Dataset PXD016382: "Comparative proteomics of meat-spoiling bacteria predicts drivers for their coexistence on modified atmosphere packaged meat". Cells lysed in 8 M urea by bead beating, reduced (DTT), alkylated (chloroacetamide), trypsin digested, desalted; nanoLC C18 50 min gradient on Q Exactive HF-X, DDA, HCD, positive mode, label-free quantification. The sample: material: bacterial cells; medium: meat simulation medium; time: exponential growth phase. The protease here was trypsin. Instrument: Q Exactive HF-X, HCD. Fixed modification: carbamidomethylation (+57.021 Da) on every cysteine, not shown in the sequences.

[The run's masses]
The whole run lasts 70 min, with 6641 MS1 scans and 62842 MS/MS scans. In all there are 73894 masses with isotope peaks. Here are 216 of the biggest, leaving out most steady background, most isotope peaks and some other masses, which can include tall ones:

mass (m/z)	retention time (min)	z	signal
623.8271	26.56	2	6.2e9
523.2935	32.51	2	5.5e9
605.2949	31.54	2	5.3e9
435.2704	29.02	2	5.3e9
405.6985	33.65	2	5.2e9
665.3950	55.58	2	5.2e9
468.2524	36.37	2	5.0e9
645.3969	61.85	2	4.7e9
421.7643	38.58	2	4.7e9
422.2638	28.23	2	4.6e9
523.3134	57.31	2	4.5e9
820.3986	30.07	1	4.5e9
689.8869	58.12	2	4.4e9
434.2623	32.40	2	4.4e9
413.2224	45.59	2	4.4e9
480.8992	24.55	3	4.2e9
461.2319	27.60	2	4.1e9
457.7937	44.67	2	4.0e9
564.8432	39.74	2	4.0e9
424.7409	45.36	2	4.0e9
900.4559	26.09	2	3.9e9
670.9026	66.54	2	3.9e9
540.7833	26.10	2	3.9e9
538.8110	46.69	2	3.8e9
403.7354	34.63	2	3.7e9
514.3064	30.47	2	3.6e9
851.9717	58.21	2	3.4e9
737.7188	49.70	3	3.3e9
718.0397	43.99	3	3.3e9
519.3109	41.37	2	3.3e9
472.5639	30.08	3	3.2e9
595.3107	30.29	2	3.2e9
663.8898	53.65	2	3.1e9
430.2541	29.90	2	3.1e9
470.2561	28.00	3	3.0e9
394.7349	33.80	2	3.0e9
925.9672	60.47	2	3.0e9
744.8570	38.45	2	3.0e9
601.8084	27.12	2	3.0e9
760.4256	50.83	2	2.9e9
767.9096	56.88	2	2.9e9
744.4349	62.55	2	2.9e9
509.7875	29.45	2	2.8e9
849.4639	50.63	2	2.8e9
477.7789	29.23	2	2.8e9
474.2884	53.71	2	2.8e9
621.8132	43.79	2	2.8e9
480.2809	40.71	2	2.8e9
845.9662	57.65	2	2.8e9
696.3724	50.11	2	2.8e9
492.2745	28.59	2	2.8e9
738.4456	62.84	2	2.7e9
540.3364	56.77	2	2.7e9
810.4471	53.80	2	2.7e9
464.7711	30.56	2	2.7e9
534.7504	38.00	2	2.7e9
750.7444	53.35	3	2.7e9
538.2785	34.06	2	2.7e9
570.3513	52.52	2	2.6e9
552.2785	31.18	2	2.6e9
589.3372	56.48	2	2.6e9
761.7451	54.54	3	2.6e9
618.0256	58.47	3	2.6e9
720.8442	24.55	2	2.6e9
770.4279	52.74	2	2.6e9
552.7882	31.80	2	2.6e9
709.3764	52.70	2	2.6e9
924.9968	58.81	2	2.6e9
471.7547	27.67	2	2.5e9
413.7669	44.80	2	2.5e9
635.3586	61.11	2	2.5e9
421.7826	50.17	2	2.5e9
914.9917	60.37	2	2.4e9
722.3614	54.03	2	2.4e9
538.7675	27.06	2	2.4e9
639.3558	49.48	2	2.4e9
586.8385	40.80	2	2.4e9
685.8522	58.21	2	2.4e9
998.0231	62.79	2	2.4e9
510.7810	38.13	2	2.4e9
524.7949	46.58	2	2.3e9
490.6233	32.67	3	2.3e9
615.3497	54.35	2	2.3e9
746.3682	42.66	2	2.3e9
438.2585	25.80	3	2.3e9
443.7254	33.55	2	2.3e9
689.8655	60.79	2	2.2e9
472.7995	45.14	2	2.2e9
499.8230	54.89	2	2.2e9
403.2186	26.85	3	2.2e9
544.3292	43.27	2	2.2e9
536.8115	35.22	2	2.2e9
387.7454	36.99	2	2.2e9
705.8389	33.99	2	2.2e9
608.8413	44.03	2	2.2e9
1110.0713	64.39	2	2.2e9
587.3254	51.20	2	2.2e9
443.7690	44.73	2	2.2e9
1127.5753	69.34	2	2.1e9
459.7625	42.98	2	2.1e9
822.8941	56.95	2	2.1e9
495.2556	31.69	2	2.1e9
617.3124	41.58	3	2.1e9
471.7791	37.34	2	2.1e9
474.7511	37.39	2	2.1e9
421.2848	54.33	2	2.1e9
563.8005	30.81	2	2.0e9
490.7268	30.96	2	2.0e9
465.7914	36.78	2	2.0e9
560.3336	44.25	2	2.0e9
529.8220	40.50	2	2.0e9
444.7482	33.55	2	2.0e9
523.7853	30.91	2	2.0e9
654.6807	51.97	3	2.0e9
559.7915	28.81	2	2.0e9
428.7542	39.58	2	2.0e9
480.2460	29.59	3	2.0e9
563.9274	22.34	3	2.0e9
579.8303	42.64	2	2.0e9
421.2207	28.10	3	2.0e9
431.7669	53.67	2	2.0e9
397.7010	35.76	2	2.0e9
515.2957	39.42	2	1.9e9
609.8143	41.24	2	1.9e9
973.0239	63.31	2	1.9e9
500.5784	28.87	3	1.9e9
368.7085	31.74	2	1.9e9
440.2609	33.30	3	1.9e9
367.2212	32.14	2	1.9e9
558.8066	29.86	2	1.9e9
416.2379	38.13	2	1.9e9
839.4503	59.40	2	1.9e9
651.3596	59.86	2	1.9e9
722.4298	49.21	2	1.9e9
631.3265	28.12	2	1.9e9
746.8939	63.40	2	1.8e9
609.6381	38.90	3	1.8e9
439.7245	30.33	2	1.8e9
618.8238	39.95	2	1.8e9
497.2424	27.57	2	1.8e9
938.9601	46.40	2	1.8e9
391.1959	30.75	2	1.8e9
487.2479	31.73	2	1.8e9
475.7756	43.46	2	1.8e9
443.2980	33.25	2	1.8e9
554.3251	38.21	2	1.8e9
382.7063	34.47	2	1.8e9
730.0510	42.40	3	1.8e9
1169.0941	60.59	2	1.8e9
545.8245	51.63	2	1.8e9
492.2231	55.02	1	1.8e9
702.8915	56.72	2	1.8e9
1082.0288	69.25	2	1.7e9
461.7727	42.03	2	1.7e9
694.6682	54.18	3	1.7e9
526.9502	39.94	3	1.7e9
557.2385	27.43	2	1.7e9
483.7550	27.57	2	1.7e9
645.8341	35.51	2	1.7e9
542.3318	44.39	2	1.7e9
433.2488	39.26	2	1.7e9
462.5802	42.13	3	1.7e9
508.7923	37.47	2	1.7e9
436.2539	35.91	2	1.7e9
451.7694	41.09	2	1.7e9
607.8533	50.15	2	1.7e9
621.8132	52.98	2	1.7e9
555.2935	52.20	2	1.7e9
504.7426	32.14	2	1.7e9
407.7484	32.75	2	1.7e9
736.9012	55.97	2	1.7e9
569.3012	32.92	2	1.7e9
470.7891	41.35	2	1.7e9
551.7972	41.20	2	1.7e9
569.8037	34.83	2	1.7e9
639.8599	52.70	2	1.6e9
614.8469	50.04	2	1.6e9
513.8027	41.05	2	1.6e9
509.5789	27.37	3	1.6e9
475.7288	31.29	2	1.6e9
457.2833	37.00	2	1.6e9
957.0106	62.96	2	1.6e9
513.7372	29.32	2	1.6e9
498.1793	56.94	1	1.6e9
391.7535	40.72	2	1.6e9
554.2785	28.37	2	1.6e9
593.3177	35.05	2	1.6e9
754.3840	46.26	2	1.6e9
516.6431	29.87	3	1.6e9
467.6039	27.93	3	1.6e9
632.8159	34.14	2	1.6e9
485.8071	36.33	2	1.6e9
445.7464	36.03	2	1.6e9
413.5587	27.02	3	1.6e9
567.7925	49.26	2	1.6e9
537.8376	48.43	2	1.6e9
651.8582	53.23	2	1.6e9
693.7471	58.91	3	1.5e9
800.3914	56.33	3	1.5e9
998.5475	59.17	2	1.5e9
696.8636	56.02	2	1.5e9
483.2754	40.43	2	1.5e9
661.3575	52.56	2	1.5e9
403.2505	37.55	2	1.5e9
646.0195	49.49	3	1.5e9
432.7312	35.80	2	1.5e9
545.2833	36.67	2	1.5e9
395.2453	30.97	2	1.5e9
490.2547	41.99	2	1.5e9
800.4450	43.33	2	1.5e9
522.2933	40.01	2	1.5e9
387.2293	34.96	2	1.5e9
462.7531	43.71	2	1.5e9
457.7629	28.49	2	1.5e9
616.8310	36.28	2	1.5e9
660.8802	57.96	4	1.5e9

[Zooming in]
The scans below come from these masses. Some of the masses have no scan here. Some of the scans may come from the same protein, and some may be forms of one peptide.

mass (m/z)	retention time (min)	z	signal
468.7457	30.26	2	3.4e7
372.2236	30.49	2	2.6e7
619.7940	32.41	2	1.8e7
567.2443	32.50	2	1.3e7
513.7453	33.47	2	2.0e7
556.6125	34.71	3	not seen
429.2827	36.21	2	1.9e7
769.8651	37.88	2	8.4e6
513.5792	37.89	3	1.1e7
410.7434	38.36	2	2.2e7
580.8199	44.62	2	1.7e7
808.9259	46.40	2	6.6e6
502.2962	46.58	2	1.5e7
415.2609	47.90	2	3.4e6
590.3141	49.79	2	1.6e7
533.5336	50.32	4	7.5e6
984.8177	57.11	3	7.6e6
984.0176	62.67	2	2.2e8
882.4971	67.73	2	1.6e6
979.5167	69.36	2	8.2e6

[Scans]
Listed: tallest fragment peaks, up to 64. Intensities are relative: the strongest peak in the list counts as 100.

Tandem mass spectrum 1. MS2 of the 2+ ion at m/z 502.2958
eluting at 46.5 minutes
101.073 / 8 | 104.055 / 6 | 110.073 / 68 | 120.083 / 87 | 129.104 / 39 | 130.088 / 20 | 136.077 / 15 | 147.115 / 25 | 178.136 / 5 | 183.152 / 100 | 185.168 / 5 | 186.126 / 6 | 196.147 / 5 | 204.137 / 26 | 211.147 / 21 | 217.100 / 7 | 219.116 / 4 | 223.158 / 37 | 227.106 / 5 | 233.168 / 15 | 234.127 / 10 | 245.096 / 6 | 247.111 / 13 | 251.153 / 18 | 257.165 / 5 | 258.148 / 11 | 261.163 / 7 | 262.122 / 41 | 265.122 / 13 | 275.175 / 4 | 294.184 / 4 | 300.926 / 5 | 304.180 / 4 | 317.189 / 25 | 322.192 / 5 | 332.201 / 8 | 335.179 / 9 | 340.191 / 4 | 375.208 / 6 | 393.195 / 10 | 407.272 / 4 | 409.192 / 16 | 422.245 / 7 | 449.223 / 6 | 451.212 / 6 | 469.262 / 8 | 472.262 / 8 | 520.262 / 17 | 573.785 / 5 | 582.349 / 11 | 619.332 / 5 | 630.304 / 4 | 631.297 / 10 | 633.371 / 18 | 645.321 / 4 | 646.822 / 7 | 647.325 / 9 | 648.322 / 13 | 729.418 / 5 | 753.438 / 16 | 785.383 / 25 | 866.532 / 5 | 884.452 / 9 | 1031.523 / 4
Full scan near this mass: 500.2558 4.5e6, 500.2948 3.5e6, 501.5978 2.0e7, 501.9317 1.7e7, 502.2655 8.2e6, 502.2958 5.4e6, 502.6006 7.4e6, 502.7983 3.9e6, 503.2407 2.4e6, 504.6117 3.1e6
Fragment annotation:
y1+ +K: 147.12
y2+ +Q: 275.18
y3+ +F: 422.25
y6+ +AFL: 753.44
y7+ +I: 866.53
b2+ +HI: 251.15
b3+ +A: 322.19
b4+ +F: 469.26
b5+ +L: 582.35
b6+ +F: 729.42
y1-H2O+: 129.10
y1-NH3+: 130.09
y2-H2O+: 257.17
y2-NH3+: 258.15
b3-H2O+: 304.18
a2+: 223.16
int IAF: 332.20
Imm-Q: 101.07
Imm-H: 110.07
Imm-F: 120.08
Ranking:
#1 HIAFLFQK (confidence 99%)

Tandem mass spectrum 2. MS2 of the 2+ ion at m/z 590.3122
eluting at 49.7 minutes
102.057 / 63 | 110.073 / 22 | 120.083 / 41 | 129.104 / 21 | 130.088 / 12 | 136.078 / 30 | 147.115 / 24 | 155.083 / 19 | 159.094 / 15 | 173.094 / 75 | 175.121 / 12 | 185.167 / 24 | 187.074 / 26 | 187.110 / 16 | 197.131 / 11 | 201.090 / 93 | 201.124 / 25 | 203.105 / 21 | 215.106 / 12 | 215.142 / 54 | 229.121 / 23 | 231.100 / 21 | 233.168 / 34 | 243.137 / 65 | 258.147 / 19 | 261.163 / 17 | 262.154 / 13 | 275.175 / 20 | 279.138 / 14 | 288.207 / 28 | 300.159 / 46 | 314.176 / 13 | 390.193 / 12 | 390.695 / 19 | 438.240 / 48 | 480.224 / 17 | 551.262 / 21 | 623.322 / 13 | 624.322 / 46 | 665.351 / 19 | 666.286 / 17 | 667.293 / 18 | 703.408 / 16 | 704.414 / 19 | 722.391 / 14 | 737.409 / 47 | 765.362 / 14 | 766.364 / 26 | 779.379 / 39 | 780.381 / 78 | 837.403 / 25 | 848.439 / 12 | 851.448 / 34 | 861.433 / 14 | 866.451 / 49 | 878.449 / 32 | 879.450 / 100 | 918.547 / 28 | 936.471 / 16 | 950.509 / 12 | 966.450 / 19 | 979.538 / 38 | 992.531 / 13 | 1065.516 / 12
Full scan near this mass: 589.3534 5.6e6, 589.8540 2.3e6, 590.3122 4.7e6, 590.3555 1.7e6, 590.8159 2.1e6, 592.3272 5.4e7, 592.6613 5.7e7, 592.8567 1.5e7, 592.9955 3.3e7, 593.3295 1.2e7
Fragment annotation:
y1+ +K: 147.12
y2+ +Q: 275.18
y3+ +Y: 438.24
y4+ +W: 624.32
y5+ +L: 737.41
y6+ +E: 866.45
y7+ +I: 979.54
b2+ +AE: 201.09
b3+ +I: 314.18
y1-H2O+: 129.10
y1-NH3+: 130.09
y2-NH3+: 258.15
y6-H2O+: 848.44
a2+: 173.09
Imm-E: 102.06
Imm-Y: 136.08
Imm-W: 159.09
Ranking:
#1 AEIELWYQK (confidence 99%)

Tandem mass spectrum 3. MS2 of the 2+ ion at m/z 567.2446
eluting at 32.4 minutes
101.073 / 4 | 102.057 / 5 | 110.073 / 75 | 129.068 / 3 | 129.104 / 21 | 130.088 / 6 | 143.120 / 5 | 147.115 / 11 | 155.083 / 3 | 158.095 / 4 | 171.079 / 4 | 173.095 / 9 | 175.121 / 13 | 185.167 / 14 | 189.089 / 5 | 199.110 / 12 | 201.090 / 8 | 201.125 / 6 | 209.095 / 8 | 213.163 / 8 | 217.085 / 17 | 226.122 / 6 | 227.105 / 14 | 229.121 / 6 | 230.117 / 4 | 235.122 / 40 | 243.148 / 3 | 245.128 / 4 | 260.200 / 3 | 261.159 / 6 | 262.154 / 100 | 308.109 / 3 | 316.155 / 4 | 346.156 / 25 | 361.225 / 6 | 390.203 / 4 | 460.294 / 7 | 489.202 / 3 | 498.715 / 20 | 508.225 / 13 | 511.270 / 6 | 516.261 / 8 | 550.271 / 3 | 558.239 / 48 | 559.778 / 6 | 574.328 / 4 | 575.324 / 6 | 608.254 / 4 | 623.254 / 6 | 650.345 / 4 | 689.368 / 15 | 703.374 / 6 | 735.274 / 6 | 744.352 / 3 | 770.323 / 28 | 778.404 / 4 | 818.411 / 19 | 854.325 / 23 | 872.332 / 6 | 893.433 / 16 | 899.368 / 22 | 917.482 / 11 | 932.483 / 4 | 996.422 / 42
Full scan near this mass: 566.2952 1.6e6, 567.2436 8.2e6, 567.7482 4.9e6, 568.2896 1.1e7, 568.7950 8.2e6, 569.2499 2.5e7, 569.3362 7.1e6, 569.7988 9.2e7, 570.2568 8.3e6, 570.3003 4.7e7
Fragment annotation:
y1+ +R: 175.12
y2+ +S: 262.15
y4+ +MD: 508.23
y5+ +D: 623.25
y6+ +F: 770.32
y7+ +E: 899.37
y8+ +P: 996.42
y8++: 498.72
b2+ +HP: 235.12
b7+: 872.33
y1-NH3+: 158.10
y2-NH3+: 245.13
b3-H2O+: 346.16
b5-H2O+: 608.25
b7-H2O+: 854.33
p-H2O++: 558.24
int PE-CO: 199.11
int PE-H2O: 209.10
int PE: 227.11
int PEFD: 489.20
int PEFDMD: 735.27
Imm-E: 102.06
Imm-H: 110.07
Ranking:
#1 HPEFDMDSR (confidence 99%)

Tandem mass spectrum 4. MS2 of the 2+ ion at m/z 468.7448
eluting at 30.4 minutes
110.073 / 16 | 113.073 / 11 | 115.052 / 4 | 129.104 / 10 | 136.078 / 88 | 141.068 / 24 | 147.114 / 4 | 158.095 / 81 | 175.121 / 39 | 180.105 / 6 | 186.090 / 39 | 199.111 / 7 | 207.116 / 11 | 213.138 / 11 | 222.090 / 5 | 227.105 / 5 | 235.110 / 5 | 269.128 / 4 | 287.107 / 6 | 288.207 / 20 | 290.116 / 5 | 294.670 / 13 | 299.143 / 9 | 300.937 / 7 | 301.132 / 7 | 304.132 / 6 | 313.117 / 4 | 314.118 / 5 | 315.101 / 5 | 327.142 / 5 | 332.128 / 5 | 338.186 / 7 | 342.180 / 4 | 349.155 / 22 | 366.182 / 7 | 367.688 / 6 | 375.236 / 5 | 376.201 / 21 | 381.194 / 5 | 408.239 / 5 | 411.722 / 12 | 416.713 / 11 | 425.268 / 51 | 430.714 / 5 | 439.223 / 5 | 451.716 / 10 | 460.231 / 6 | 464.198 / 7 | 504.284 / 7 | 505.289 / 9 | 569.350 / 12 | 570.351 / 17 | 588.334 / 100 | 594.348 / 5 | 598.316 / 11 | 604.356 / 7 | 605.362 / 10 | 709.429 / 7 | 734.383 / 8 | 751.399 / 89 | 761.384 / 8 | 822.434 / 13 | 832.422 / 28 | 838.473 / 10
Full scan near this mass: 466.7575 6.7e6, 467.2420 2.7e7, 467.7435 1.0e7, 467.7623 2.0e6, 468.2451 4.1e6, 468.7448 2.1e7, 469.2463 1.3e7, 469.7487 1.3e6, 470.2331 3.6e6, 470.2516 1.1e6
Fragment annotation:
y1+ +R: 175.12
y2+ +L: 288.21
y3+ +H: 425.27
y4+ +Y: 588.33
y4++: 294.67
y5+ +Y: 751.40
y5++: 376.20
y6+ +A: 822.43
y6++: 411.72
b2+ +NA: 186.09
b3+ +Y: 349.16
y3-NH3+: 408.24
y5-NH3++: 367.69
b3-NH3+: 332.13
a2+: 158.10
p-NH3++: 460.23
int AY-CO: 207.12
int AY: 235.11
int YH: 301.13
int YYH: 464.20
Imm-H: 110.07
Imm-Y: 136.08
Ranking:
#1 NAYYHLR (confidence 99%)

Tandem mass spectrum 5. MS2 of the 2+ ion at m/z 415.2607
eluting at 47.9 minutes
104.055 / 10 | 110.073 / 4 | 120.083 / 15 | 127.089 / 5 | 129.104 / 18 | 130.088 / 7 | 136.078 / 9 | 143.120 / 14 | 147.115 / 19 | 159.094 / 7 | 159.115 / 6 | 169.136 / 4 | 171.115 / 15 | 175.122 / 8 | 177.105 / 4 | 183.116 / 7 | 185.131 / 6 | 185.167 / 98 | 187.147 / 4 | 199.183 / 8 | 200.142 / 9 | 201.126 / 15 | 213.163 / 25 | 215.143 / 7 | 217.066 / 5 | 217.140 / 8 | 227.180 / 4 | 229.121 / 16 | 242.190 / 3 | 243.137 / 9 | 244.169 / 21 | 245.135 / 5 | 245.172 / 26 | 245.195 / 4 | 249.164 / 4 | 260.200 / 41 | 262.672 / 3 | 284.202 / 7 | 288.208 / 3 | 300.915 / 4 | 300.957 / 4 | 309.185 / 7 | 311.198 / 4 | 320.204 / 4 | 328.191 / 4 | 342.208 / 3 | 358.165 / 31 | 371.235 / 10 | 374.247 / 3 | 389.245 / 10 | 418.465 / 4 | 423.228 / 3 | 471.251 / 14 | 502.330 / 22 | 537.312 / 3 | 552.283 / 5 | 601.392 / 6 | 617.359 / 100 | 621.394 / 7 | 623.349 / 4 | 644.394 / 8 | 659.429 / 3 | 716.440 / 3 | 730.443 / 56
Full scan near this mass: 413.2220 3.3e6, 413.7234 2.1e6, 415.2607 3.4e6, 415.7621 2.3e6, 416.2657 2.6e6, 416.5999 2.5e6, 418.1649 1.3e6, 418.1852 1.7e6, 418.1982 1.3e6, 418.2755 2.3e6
Fragment annotation:
y1+ +K: 147.12
y2+ +L: 260.20
y3+ +E: 389.25
y4+ +L: 502.33
y5+ +D: 617.36
y5++: 309.19
y6+ +I: 730.44
b2+ +VI: 213.16
b3+ +D: 328.19
y1-H2O+: 129.10
y1-NH3+: 130.09
y2-H2O+: 242.19
y3-H2O+: 371.24
a2+: 185.17
int ID-CO: 201.13
int LE-CO: 215.14
int ID: 229.12
int LE: 243.14
int IDL: 342.21
int DLE: 358.17
int IDLE: 471.25
Ranking:
#1 VIDLELK (confidence 98%)

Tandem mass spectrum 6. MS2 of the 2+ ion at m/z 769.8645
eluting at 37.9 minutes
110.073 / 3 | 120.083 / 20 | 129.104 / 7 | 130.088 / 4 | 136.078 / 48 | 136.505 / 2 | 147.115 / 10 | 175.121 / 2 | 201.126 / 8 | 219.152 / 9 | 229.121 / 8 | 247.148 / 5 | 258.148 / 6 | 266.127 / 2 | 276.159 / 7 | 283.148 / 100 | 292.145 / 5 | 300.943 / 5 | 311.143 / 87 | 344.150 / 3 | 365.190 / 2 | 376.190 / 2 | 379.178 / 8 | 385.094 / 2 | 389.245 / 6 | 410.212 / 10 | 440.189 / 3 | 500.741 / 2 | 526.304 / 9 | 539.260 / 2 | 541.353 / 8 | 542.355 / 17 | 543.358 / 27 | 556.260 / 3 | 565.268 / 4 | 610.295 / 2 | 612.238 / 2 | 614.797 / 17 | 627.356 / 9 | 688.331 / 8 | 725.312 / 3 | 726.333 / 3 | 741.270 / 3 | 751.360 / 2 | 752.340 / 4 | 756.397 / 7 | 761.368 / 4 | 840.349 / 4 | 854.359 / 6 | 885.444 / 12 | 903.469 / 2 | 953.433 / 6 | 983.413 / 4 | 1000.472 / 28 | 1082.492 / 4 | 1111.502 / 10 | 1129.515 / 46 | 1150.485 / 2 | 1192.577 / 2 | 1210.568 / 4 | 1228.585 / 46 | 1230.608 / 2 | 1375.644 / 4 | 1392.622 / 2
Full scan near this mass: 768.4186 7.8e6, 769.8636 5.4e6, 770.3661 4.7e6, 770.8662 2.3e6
Fragment annotation:
y1+ +K: 147.12
y2+ +E: 276.16
y3+ +I: 389.25
y4+ +H: 526.30
y5+ +T: 627.36
y6+ +E: 756.40
y7+ +E: 885.44
y8+ +D: 1000.47
y8++: 500.74
y9+ +E: 1129.52
y10+ +V: 1228.59
y10++: 614.80
y11++ +F: 688.33
b2+ +YF: 311.14
b3+ +V: 410.21
b4+ +E: 539.26
b9+: 1150.49
b11+ +IE: 1392.62
y1-H2O+: 129.10
y1-NH3+: 130.09
y2-H2O+: 258.15
y9-H2O+: 1111.50
y9-H2O++: 556.26
y10-H2O+: 1210.57
a2+: 283.15
int VE-CO: 201.13
int FV-CO: 219.15
int VE: 229.12
int FV: 247.15
int VED: 344.15
int FVE: 376.19
Imm-H: 110.07
Imm-F: 120.08
Imm-Y: 136.08
Ranking:
#1 YFVEDEETHIEK (confidence 99%)

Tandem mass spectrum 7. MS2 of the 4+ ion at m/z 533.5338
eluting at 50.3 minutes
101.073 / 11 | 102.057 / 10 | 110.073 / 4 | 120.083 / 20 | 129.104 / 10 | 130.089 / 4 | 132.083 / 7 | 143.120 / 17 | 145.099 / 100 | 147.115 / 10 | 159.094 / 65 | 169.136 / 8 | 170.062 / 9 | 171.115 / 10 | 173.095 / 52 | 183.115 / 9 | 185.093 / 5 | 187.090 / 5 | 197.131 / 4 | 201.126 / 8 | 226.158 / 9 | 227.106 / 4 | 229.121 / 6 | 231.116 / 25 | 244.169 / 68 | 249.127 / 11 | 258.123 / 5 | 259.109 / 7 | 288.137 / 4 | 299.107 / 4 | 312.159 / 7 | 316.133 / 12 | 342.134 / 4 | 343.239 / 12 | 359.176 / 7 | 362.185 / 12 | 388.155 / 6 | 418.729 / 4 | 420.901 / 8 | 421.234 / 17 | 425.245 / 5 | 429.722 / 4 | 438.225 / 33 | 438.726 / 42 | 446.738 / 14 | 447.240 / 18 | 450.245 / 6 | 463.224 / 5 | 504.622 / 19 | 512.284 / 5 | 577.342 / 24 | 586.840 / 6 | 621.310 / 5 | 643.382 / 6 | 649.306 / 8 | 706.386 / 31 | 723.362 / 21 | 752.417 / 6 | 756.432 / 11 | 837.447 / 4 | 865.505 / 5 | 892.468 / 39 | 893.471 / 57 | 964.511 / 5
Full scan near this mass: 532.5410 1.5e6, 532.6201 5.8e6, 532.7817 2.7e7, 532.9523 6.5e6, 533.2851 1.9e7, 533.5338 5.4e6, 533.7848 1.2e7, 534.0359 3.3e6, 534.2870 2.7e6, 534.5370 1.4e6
Fragment annotation:
y1+ +K: 147.12
y3+ +PV: 343.24
y7+: 752.42
y8+ +I: 865.51
y11++ +GHI: 586.84
y12++ +I: 643.38
y14++ +PE: 756.43
y14+++: 504.62
y1-H2O+: 129.10
y1-NH3+: 130.09
b2-H2O+: 259.11
b3-H2O+: 388.16
a1+: 102.06
a2+: 249.13
Imm-H: 110.07
Imm-F: 120.08
Ranking:
#1 EFEVDPEIGHIINGHTPVK (confidence 85%)

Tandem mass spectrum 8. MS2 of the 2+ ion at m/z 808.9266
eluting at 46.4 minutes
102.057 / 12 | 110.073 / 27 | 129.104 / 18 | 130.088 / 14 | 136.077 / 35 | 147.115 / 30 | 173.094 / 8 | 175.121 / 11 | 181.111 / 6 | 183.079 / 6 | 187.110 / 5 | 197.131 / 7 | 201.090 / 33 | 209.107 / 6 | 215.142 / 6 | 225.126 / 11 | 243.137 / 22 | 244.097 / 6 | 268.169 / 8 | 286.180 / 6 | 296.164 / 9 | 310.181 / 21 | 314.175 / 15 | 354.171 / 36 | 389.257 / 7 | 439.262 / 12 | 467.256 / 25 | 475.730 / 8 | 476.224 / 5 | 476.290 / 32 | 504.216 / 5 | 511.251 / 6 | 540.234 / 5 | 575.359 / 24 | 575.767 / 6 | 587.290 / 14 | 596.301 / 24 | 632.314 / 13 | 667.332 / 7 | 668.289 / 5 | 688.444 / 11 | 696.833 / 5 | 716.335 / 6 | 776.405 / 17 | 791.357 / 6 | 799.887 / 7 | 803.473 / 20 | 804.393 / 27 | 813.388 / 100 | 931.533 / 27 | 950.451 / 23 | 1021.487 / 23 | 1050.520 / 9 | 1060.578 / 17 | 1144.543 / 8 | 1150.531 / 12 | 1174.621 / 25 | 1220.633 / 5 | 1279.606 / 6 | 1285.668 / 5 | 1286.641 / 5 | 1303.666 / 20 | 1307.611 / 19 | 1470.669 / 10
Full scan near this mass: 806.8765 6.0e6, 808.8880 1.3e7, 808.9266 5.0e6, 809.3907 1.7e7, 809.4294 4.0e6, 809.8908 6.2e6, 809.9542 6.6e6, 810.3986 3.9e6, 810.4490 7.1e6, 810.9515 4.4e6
Fragment annotation:
y1+ +R: 175.12
y3+ +TI: 389.26
y4+ +S: 476.29
y5+ +V: 575.36
y6+ +I: 688.44
y7+ +D: 803.47
y8+ +Q: 931.53
y9+ +E: 1060.58
y10+ +N: 1174.62
y11+ +E: 1303.67
b2+ +EA: 201.09
b3+ +I: 314.18
y11-NH3+: 1286.64
b2-H2O+: 183.08
b3-H2O+: 296.16
b5-NH3+: 540.23
a1+: 102.06
a2+: 173.09
a3+: 286.18
Ranking:
#1 EAIENEQDIVSTIR (confidence 90%)

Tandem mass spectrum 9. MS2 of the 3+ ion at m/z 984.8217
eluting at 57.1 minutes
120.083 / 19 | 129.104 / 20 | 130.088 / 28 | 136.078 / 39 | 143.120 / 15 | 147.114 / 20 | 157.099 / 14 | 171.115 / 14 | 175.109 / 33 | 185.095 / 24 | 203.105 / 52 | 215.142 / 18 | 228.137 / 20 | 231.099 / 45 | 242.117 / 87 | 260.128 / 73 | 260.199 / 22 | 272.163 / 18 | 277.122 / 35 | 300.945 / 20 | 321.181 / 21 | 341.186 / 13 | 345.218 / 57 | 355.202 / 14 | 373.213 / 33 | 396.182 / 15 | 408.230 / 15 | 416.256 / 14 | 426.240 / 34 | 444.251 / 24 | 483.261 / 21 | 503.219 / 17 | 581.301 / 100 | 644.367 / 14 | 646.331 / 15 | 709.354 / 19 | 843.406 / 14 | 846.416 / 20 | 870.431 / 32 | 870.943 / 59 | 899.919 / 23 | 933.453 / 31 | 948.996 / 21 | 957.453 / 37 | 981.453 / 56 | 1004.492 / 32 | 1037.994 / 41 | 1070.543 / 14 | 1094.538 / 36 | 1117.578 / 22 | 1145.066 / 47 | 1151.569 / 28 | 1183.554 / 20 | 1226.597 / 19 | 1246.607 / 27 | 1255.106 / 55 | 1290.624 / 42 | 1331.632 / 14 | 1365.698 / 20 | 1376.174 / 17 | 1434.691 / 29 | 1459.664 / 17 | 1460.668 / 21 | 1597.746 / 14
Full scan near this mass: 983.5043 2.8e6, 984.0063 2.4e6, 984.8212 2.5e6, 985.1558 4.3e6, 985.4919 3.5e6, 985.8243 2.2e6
Fragment annotation:
y1+ +K: 147.11
y3+ +SS: 321.18
y5+ +PY: 581.30
y6+ +Q: 709.35
y7+ +H: 846.42
y8+ +S: 933.45
y9+ +A: 1004.49
y10+ +L: 1117.58
y13+ +GME: 1434.69
y14+ +Y: 1597.75
y16++ +NS: 899.92
y17++ +Y: 981.45
y18++ +L: 1037.99
y19++ +L: 1094.54
y20++ +T: 1145.07
y21++ +Y: 1226.60
y22++ +G: 1255.11
y23++ +A: 1290.62
b2+ +TT: 203.11
b3+ +G: 260.13
b4+ +L: 373.21
b5+ +A: 444.25
y1-H2O+: 129.10
y1-NH3+: 130.09
b2-H2O+: 185.10
b3-H2O+: 242.12
b4-H2O+: 355.20
b5-H2O+: 426.24
b6-H2O+: 483.26
b7-H2O+: 646.33
a2+: 175.11
a4+: 345.22
a5+: 416.26
int GL-CO: 143.12
int GL: 171.12
int TL: 215.14
int TGL: 272.16
Imm-Y: 136.08
Ranking:
#1 TTGLAGYTLLYNSYGMELASHQPYSSK (confidence 99%)

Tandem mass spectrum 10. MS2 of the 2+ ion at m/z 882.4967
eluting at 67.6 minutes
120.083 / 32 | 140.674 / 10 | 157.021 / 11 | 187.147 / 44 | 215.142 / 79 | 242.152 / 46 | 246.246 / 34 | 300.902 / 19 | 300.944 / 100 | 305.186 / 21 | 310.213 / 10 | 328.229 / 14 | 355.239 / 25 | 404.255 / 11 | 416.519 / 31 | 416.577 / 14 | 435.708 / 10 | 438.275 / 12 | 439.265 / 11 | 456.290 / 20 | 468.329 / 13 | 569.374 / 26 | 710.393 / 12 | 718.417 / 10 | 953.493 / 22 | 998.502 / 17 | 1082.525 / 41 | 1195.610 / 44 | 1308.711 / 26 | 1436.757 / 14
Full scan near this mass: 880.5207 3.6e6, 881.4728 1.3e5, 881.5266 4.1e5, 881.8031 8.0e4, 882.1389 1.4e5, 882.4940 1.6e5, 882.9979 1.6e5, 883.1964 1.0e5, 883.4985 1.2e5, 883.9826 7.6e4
Fragment annotation:
y3+ +ASK: 305.19
y4+ +V: 404.26
y8+: 953.49
y9+ +E: 1082.53
y10+ +I: 1195.61
y11+ +L: 1308.71
y12+ +Q: 1436.76
b2+ +TL: 215.14
b3+ +I: 328.23
b4+ +Q: 456.29
b5+ +L: 569.37
b3-H2O+: 310.21
b4-H2O+: 438.28
b4-NH3+: 439.27
a2+: 187.15
int IQ: 242.15
int LIQ: 355.24
Imm-F: 120.08
Ranking:
#1 TLIQLIELCEFVASK (confidence 99%)

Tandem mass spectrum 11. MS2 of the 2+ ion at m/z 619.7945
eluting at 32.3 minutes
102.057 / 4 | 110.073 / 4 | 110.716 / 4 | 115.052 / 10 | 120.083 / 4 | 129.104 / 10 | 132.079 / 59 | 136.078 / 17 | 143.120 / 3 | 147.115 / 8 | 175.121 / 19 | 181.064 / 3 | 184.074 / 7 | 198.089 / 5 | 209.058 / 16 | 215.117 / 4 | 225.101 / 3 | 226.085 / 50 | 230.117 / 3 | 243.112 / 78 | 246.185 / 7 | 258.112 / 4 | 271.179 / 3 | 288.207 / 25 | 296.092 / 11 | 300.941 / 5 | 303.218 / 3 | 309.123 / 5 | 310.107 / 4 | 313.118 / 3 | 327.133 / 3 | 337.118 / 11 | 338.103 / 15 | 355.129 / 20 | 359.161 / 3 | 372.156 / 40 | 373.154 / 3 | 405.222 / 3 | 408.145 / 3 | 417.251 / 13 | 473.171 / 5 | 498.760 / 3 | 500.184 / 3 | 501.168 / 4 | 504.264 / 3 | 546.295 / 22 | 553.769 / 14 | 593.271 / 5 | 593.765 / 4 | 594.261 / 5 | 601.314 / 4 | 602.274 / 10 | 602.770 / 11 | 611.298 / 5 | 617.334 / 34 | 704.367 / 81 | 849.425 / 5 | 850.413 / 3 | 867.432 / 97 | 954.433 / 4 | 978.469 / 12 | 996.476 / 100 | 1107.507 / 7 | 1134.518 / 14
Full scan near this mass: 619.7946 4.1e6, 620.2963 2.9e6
Fragment annotation:
y1+ +R: 175.12
y2+ +I: 288.21
y3+ +E: 417.25
y4+ +E: 546.30
y5+ +A: 617.33
y6+ +S: 704.37
y7+ +Y: 867.43
y8+ +E: 996.48
b2+ +NQ: 243.11
b3+ +E: 372.16
y2-NH3+: 271.18
y7-H2O+: 849.43
y7-NH3+: 850.41
y8-H2O+: 978.47
y9-NH3+: 1107.51
y9-H2O++: 553.77
b2-H2O+: 225.10
b2-NH3+: 226.09
b3-NH3+: 355.13
a2+: 215.12
int QE-CO: 230.12
int QE: 258.11
Imm-E: 102.06
Imm-Y: 136.08
Ranking:
#1 NQEYSAEEIR (confidence 99%)

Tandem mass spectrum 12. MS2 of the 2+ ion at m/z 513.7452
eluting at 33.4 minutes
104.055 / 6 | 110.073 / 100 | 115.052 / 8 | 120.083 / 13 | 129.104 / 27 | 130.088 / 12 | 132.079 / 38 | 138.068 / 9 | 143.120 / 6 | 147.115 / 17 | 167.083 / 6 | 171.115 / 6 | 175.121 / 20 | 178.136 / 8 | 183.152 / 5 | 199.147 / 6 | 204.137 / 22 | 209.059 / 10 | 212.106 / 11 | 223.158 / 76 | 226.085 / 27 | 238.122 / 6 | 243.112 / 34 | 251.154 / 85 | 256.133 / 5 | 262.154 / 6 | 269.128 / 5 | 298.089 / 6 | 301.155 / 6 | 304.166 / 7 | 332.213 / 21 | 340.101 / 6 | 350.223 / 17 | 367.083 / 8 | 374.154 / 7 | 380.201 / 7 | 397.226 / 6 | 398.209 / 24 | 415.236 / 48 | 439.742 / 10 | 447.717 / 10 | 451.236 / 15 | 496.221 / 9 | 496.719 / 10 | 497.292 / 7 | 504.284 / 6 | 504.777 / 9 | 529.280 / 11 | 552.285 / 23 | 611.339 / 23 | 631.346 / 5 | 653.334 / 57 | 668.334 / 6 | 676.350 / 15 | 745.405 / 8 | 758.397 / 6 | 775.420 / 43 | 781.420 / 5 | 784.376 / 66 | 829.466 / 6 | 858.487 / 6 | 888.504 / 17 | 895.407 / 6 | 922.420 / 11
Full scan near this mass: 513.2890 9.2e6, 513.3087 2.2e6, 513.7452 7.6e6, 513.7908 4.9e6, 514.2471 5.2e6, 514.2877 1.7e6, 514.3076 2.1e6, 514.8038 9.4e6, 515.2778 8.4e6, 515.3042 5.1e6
Fragment annotation:
y1+ +R: 175.12
y2+ +E: 304.17
y3+ +F: 451.24
y4+ +T: 552.29
y5+ +T: 653.33
y6+ +M: 784.38
b2+ +NQ: 243.11
b3+ +M: 374.15
y7-NH3+: 895.41
y7-H2O++: 447.72
b2-NH3+: 226.09
Imm-M: 104.06
Imm-F: 120.08
Ranking:
#1 NQMTTFER (confidence 99%)
Apparently also in the isolation window: HLVFNPNGK, 2+, precursor 513.29. Ions: y1+ 147.12, y2+ 204.14, b2+ 251.15, b3+ 350.22, y4+ 415.24, b4+ 497.29, y5+ 529.28, b5+ 611.34, y6+ 676.35, y7+ 775.42, y8+ 888.50

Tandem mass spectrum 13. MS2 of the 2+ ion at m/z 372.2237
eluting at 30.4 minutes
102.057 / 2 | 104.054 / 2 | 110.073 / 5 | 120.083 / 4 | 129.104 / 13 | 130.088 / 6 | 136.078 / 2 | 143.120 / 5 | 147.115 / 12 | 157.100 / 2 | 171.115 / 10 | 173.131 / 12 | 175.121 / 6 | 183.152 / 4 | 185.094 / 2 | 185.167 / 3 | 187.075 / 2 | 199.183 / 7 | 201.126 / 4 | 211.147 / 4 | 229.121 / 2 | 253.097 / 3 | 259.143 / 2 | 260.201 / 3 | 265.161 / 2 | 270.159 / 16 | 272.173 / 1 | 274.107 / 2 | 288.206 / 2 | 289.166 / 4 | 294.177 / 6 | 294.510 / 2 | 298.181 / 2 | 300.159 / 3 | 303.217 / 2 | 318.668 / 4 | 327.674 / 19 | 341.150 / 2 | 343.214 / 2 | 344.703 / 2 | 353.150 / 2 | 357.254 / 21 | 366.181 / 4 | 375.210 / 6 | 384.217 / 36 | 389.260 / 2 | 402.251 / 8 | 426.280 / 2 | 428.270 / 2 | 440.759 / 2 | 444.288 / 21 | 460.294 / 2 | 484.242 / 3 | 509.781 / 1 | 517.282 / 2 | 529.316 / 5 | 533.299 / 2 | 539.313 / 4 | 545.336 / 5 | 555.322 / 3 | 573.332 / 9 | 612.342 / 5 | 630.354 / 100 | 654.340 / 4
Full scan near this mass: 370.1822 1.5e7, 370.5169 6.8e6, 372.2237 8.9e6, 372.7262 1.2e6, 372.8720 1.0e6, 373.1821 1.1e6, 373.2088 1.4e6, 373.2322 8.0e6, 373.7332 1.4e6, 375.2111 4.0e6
Fragment annotation:
y1+ +K: 147.12
y2+ +I: 260.20
y3+ +P: 357.25
y4+ +S: 444.29
y5+ +E: 573.33
y6+ +G: 630.35
b2+ +IG: 171.12
b3+ +E: 300.16
b5+ +SP: 484.24
y1-H2O+: 129.10
y1-NH3+: 130.09
y4-H2O+: 426.28
y5-H2O+: 555.32
y6-H2O+: 612.34
a2+: 143.12
int SP-CO: 157.10
int PI-CO: 183.15
int SP: 185.09
int GE: 187.08
int PI: 211.15
int GES: 274.11
int SPI: 298.18
Imm-E: 102.06
Ranking:
#1 IGESPIK (confidence 99%)

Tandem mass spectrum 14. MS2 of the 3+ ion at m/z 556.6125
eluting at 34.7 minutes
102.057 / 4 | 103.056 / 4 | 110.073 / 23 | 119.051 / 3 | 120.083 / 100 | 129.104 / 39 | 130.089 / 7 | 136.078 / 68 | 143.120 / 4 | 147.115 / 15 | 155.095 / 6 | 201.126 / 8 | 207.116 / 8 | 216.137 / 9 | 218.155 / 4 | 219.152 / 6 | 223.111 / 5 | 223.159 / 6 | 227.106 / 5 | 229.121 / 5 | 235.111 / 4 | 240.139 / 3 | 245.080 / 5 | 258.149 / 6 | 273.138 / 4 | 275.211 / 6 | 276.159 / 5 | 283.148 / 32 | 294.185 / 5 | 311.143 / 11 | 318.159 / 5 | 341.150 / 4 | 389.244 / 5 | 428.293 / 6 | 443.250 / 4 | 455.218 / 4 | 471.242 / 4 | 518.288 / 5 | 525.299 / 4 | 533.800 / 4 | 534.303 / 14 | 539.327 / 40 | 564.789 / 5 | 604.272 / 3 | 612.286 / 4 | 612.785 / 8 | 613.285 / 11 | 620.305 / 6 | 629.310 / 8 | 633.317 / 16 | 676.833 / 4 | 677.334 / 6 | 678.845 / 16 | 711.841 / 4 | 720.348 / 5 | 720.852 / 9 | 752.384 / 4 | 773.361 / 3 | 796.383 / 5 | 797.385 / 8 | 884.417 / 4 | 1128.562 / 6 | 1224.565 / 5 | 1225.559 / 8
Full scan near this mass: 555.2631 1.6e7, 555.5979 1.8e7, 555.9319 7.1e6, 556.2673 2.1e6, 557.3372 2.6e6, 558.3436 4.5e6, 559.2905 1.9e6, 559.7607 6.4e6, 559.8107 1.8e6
Fragment annotation:
y1+ +K: 147.12
y2+ +K: 275.21
y9+: 1128.56
y9++: 564.79
y10++ +E: 629.31
y11++ +V: 678.85
y12++ +F: 752.38
b2+ +YF: 311.14
y1-H2O+: 129.10
y1-NH3+: 130.09
y10-H2O++: 620.31
a2+: 283.15
int VE-CO: 201.13
int VE: 229.12
int EK-H2O: 240.14
int ED: 245.08
int EK: 258.15
Imm-E: 102.06
Imm-H: 110.07
Imm-F: 120.08
Imm-Y: 136.08
Ranking:
#1 YFVEDEETHIEKK via the M+1 peak (confidence 99%)

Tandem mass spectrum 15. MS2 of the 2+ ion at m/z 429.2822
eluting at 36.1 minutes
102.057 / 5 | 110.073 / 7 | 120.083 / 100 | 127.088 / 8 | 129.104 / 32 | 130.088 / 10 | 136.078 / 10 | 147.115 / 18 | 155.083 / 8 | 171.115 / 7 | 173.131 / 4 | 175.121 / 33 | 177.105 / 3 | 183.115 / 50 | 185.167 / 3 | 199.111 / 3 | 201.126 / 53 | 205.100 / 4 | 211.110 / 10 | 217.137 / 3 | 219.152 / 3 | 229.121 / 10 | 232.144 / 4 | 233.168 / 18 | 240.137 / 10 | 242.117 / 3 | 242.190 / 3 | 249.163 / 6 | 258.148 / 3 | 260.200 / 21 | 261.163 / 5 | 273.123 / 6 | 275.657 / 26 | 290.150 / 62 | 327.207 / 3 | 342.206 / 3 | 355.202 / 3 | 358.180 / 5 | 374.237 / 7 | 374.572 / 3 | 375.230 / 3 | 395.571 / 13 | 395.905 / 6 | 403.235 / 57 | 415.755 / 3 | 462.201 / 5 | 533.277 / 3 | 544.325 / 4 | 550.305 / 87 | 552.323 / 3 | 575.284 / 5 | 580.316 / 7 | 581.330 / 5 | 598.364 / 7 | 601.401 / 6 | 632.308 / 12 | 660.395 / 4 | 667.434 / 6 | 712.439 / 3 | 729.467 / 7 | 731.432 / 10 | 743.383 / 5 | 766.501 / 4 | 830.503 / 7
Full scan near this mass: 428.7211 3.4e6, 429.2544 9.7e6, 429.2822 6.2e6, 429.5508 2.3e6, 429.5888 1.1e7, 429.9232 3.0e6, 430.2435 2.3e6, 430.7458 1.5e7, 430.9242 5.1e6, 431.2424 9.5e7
Fragment annotation:
y1+ +K: 147.12
y2+ +L: 260.20
y3+ +D: 375.23
y5+ +LI: 601.40
y6+ +Q: 729.47
b5+: 598.36
y1-H2O+: 129.10
y1-NH3+: 130.09
y2-H2O+: 242.19
y6-NH3+: 712.44
b2-NH3+: 240.14
b4-H2O++: 233.17
Ranking:
#1 KQLIDLK (confidence 85%)

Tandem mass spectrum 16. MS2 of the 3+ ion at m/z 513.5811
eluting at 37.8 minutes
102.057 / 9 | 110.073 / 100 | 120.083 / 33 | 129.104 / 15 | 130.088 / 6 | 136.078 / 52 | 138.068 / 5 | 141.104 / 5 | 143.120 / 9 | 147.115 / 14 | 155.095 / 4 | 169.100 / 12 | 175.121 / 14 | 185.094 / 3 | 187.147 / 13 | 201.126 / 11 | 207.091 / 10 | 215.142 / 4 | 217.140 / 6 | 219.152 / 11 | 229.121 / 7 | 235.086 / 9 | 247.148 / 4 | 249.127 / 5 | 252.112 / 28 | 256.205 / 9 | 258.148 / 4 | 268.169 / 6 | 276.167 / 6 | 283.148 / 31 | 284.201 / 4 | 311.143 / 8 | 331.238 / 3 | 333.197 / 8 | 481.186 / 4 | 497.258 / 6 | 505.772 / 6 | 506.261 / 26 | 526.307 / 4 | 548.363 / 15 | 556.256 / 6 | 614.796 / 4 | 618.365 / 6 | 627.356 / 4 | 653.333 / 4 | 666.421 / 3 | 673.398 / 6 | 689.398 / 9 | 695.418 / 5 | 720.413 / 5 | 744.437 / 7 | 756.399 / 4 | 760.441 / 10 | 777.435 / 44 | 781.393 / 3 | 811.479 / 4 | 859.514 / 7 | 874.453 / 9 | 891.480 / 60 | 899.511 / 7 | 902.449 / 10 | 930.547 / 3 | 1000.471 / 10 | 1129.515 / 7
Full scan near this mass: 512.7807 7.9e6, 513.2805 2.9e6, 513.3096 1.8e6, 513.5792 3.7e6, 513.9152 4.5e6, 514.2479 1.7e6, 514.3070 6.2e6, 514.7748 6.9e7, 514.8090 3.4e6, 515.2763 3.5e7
Same neutral mass as scan 6, in a different charge state and at about the same time. The peaks in common include scan 6's b2+, y1+, y4+, y5+, y6+, y8+, y9+ and y10++.
Fragment annotation:
y1+ +K: 147.12
y4+ +HIE: 526.31
y5+ +T: 627.36
y6+ +E: 756.40
y8+ +DE: 1000.47
y9+ +E: 1129.52
y10++ +V: 614.80
b2+ +YF: 311.14
y1-H2O+: 129.10
y1-NH3+: 130.09
y2-H2O+: 258.15
y9-H2O++: 556.26
a2+: 283.15
Imm-E: 102.06
Imm-H: 110.07
Imm-F: 120.08
Imm-Y: 136.08
Ranking:
#1 YFVEDEETHIEK (confidence 99%)

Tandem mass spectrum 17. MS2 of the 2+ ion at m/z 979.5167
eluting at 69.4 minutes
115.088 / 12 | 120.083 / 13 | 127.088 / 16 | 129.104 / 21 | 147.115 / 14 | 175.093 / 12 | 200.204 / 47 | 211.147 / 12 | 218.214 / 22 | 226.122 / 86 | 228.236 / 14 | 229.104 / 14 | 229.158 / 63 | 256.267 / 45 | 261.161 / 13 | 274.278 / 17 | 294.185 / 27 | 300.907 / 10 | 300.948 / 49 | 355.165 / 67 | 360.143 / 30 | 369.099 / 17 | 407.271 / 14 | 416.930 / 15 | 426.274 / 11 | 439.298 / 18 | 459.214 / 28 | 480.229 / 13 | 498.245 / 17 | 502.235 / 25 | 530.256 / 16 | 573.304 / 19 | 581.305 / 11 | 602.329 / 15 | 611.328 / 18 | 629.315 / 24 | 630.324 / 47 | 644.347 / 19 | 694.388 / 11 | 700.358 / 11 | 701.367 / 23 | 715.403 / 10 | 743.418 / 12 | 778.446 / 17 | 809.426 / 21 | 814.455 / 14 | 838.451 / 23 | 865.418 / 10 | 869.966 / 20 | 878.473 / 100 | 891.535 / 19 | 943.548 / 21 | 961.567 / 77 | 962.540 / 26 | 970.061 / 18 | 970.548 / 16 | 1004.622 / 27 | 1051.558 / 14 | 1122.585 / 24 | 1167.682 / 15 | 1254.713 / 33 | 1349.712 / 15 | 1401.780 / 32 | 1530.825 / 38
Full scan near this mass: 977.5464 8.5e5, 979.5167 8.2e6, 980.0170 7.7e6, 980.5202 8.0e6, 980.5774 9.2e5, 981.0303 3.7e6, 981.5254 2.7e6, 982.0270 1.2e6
Fragment annotation:
y1+ +K: 147.12
y2+ +F: 294.19
y3+ +L: 407.27
y6+ +EEL: 778.45
y7+ +I: 891.54
y8+ +I: 1004.62
y9+ +Y: 1167.68
y10+ +S: 1254.71
y11+ +F: 1401.78
y12+ +E: 1530.83
y14++ +PQ: 878.47
y1-H2O+: 129.10
y14-NH3++: 869.97
a2+: 175.09
int PQE: 355.17
int PQEF: 502.24
Imm-F: 120.08
Ranking:
#1 AMPQEFSYIIEELLFK (confidence 99%)

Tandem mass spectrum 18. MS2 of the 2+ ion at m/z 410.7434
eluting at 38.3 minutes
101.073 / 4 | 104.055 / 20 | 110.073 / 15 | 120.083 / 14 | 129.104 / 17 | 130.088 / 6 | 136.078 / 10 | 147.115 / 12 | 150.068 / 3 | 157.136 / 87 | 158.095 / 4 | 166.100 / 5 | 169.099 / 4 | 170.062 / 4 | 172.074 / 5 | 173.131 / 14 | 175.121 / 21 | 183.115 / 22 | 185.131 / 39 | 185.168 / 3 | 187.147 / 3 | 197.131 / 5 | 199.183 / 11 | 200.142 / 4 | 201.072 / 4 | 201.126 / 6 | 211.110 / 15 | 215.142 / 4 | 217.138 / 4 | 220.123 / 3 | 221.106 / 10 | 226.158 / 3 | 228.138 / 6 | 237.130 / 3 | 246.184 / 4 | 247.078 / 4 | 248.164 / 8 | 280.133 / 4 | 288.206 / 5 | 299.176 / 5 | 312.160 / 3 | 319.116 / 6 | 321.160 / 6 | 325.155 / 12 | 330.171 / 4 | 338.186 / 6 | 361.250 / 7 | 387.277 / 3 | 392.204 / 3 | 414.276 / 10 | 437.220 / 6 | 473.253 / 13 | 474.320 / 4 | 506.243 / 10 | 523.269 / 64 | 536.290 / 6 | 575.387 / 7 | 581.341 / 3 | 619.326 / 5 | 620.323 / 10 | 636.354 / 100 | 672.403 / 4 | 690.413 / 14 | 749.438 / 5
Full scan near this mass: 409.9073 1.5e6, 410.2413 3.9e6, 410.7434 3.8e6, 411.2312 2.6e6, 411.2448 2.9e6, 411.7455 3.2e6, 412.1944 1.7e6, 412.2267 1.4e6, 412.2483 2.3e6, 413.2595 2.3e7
Fragment annotation:
y1+ +R: 175.12
y2+ +Y: 338.19
y4+ +NA: 523.27
y5+ +L: 636.35
y6+ +L: 749.44
b2+ +AL: 185.13
y1-NH3+: 158.10
y2-NH3+: 321.16
y4-NH3+: 506.24
y5-NH3+: 619.33
a2+: 157.14
int LN-CO: 200.14
int LN: 228.14
int LNA: 299.18
Imm-Y: 136.08
Ranking:
#1 ALLNAYR (confidence 98%)

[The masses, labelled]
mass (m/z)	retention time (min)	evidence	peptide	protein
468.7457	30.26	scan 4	NAYYHLR	fbp
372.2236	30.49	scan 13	IGESPIK	fbp
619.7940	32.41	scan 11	NQEYSAEEIR	fbp
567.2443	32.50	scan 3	HPEFDMDSR	fbp
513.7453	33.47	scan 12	NQMTTFER	fbp
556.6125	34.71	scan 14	YFVEDEETHIEKK via the M+1 peak	fbp
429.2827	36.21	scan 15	KQLIDLK	fbp
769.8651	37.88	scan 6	YFVEDEETHIEK	fbp
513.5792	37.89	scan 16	YFVEDEETHIEK	fbp
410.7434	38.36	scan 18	ALLNAYR	fbp
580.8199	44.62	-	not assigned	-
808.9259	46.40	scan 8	EAIENEQDIVSTIR	fbp
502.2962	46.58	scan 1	HIAFLFQK	fbp
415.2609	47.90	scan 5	VIDLELK	a variant or close relative of fbp
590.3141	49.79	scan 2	AEIELWYQK	fbp
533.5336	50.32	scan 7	EFEVDPEIGHIINGHTPVK	fbp
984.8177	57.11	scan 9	TTGLAGYTLLYNSYGMELASHQPYSSK	fbp
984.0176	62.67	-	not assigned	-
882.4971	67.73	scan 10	TLIQLIELCEFVASK	fbp
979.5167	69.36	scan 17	AMPQEFSYIIEELLFK	fbp

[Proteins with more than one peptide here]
- Scans 1, 2, 3, 4, 5, 6, 7, 8, 9, 10, 11, 12, 13, 14, 15, 16, 17 and 18: 17 peptides of Fructose-1,6-bisphosphatase class 3 (fbp, A0AAW9K4C8) or of its close relatives.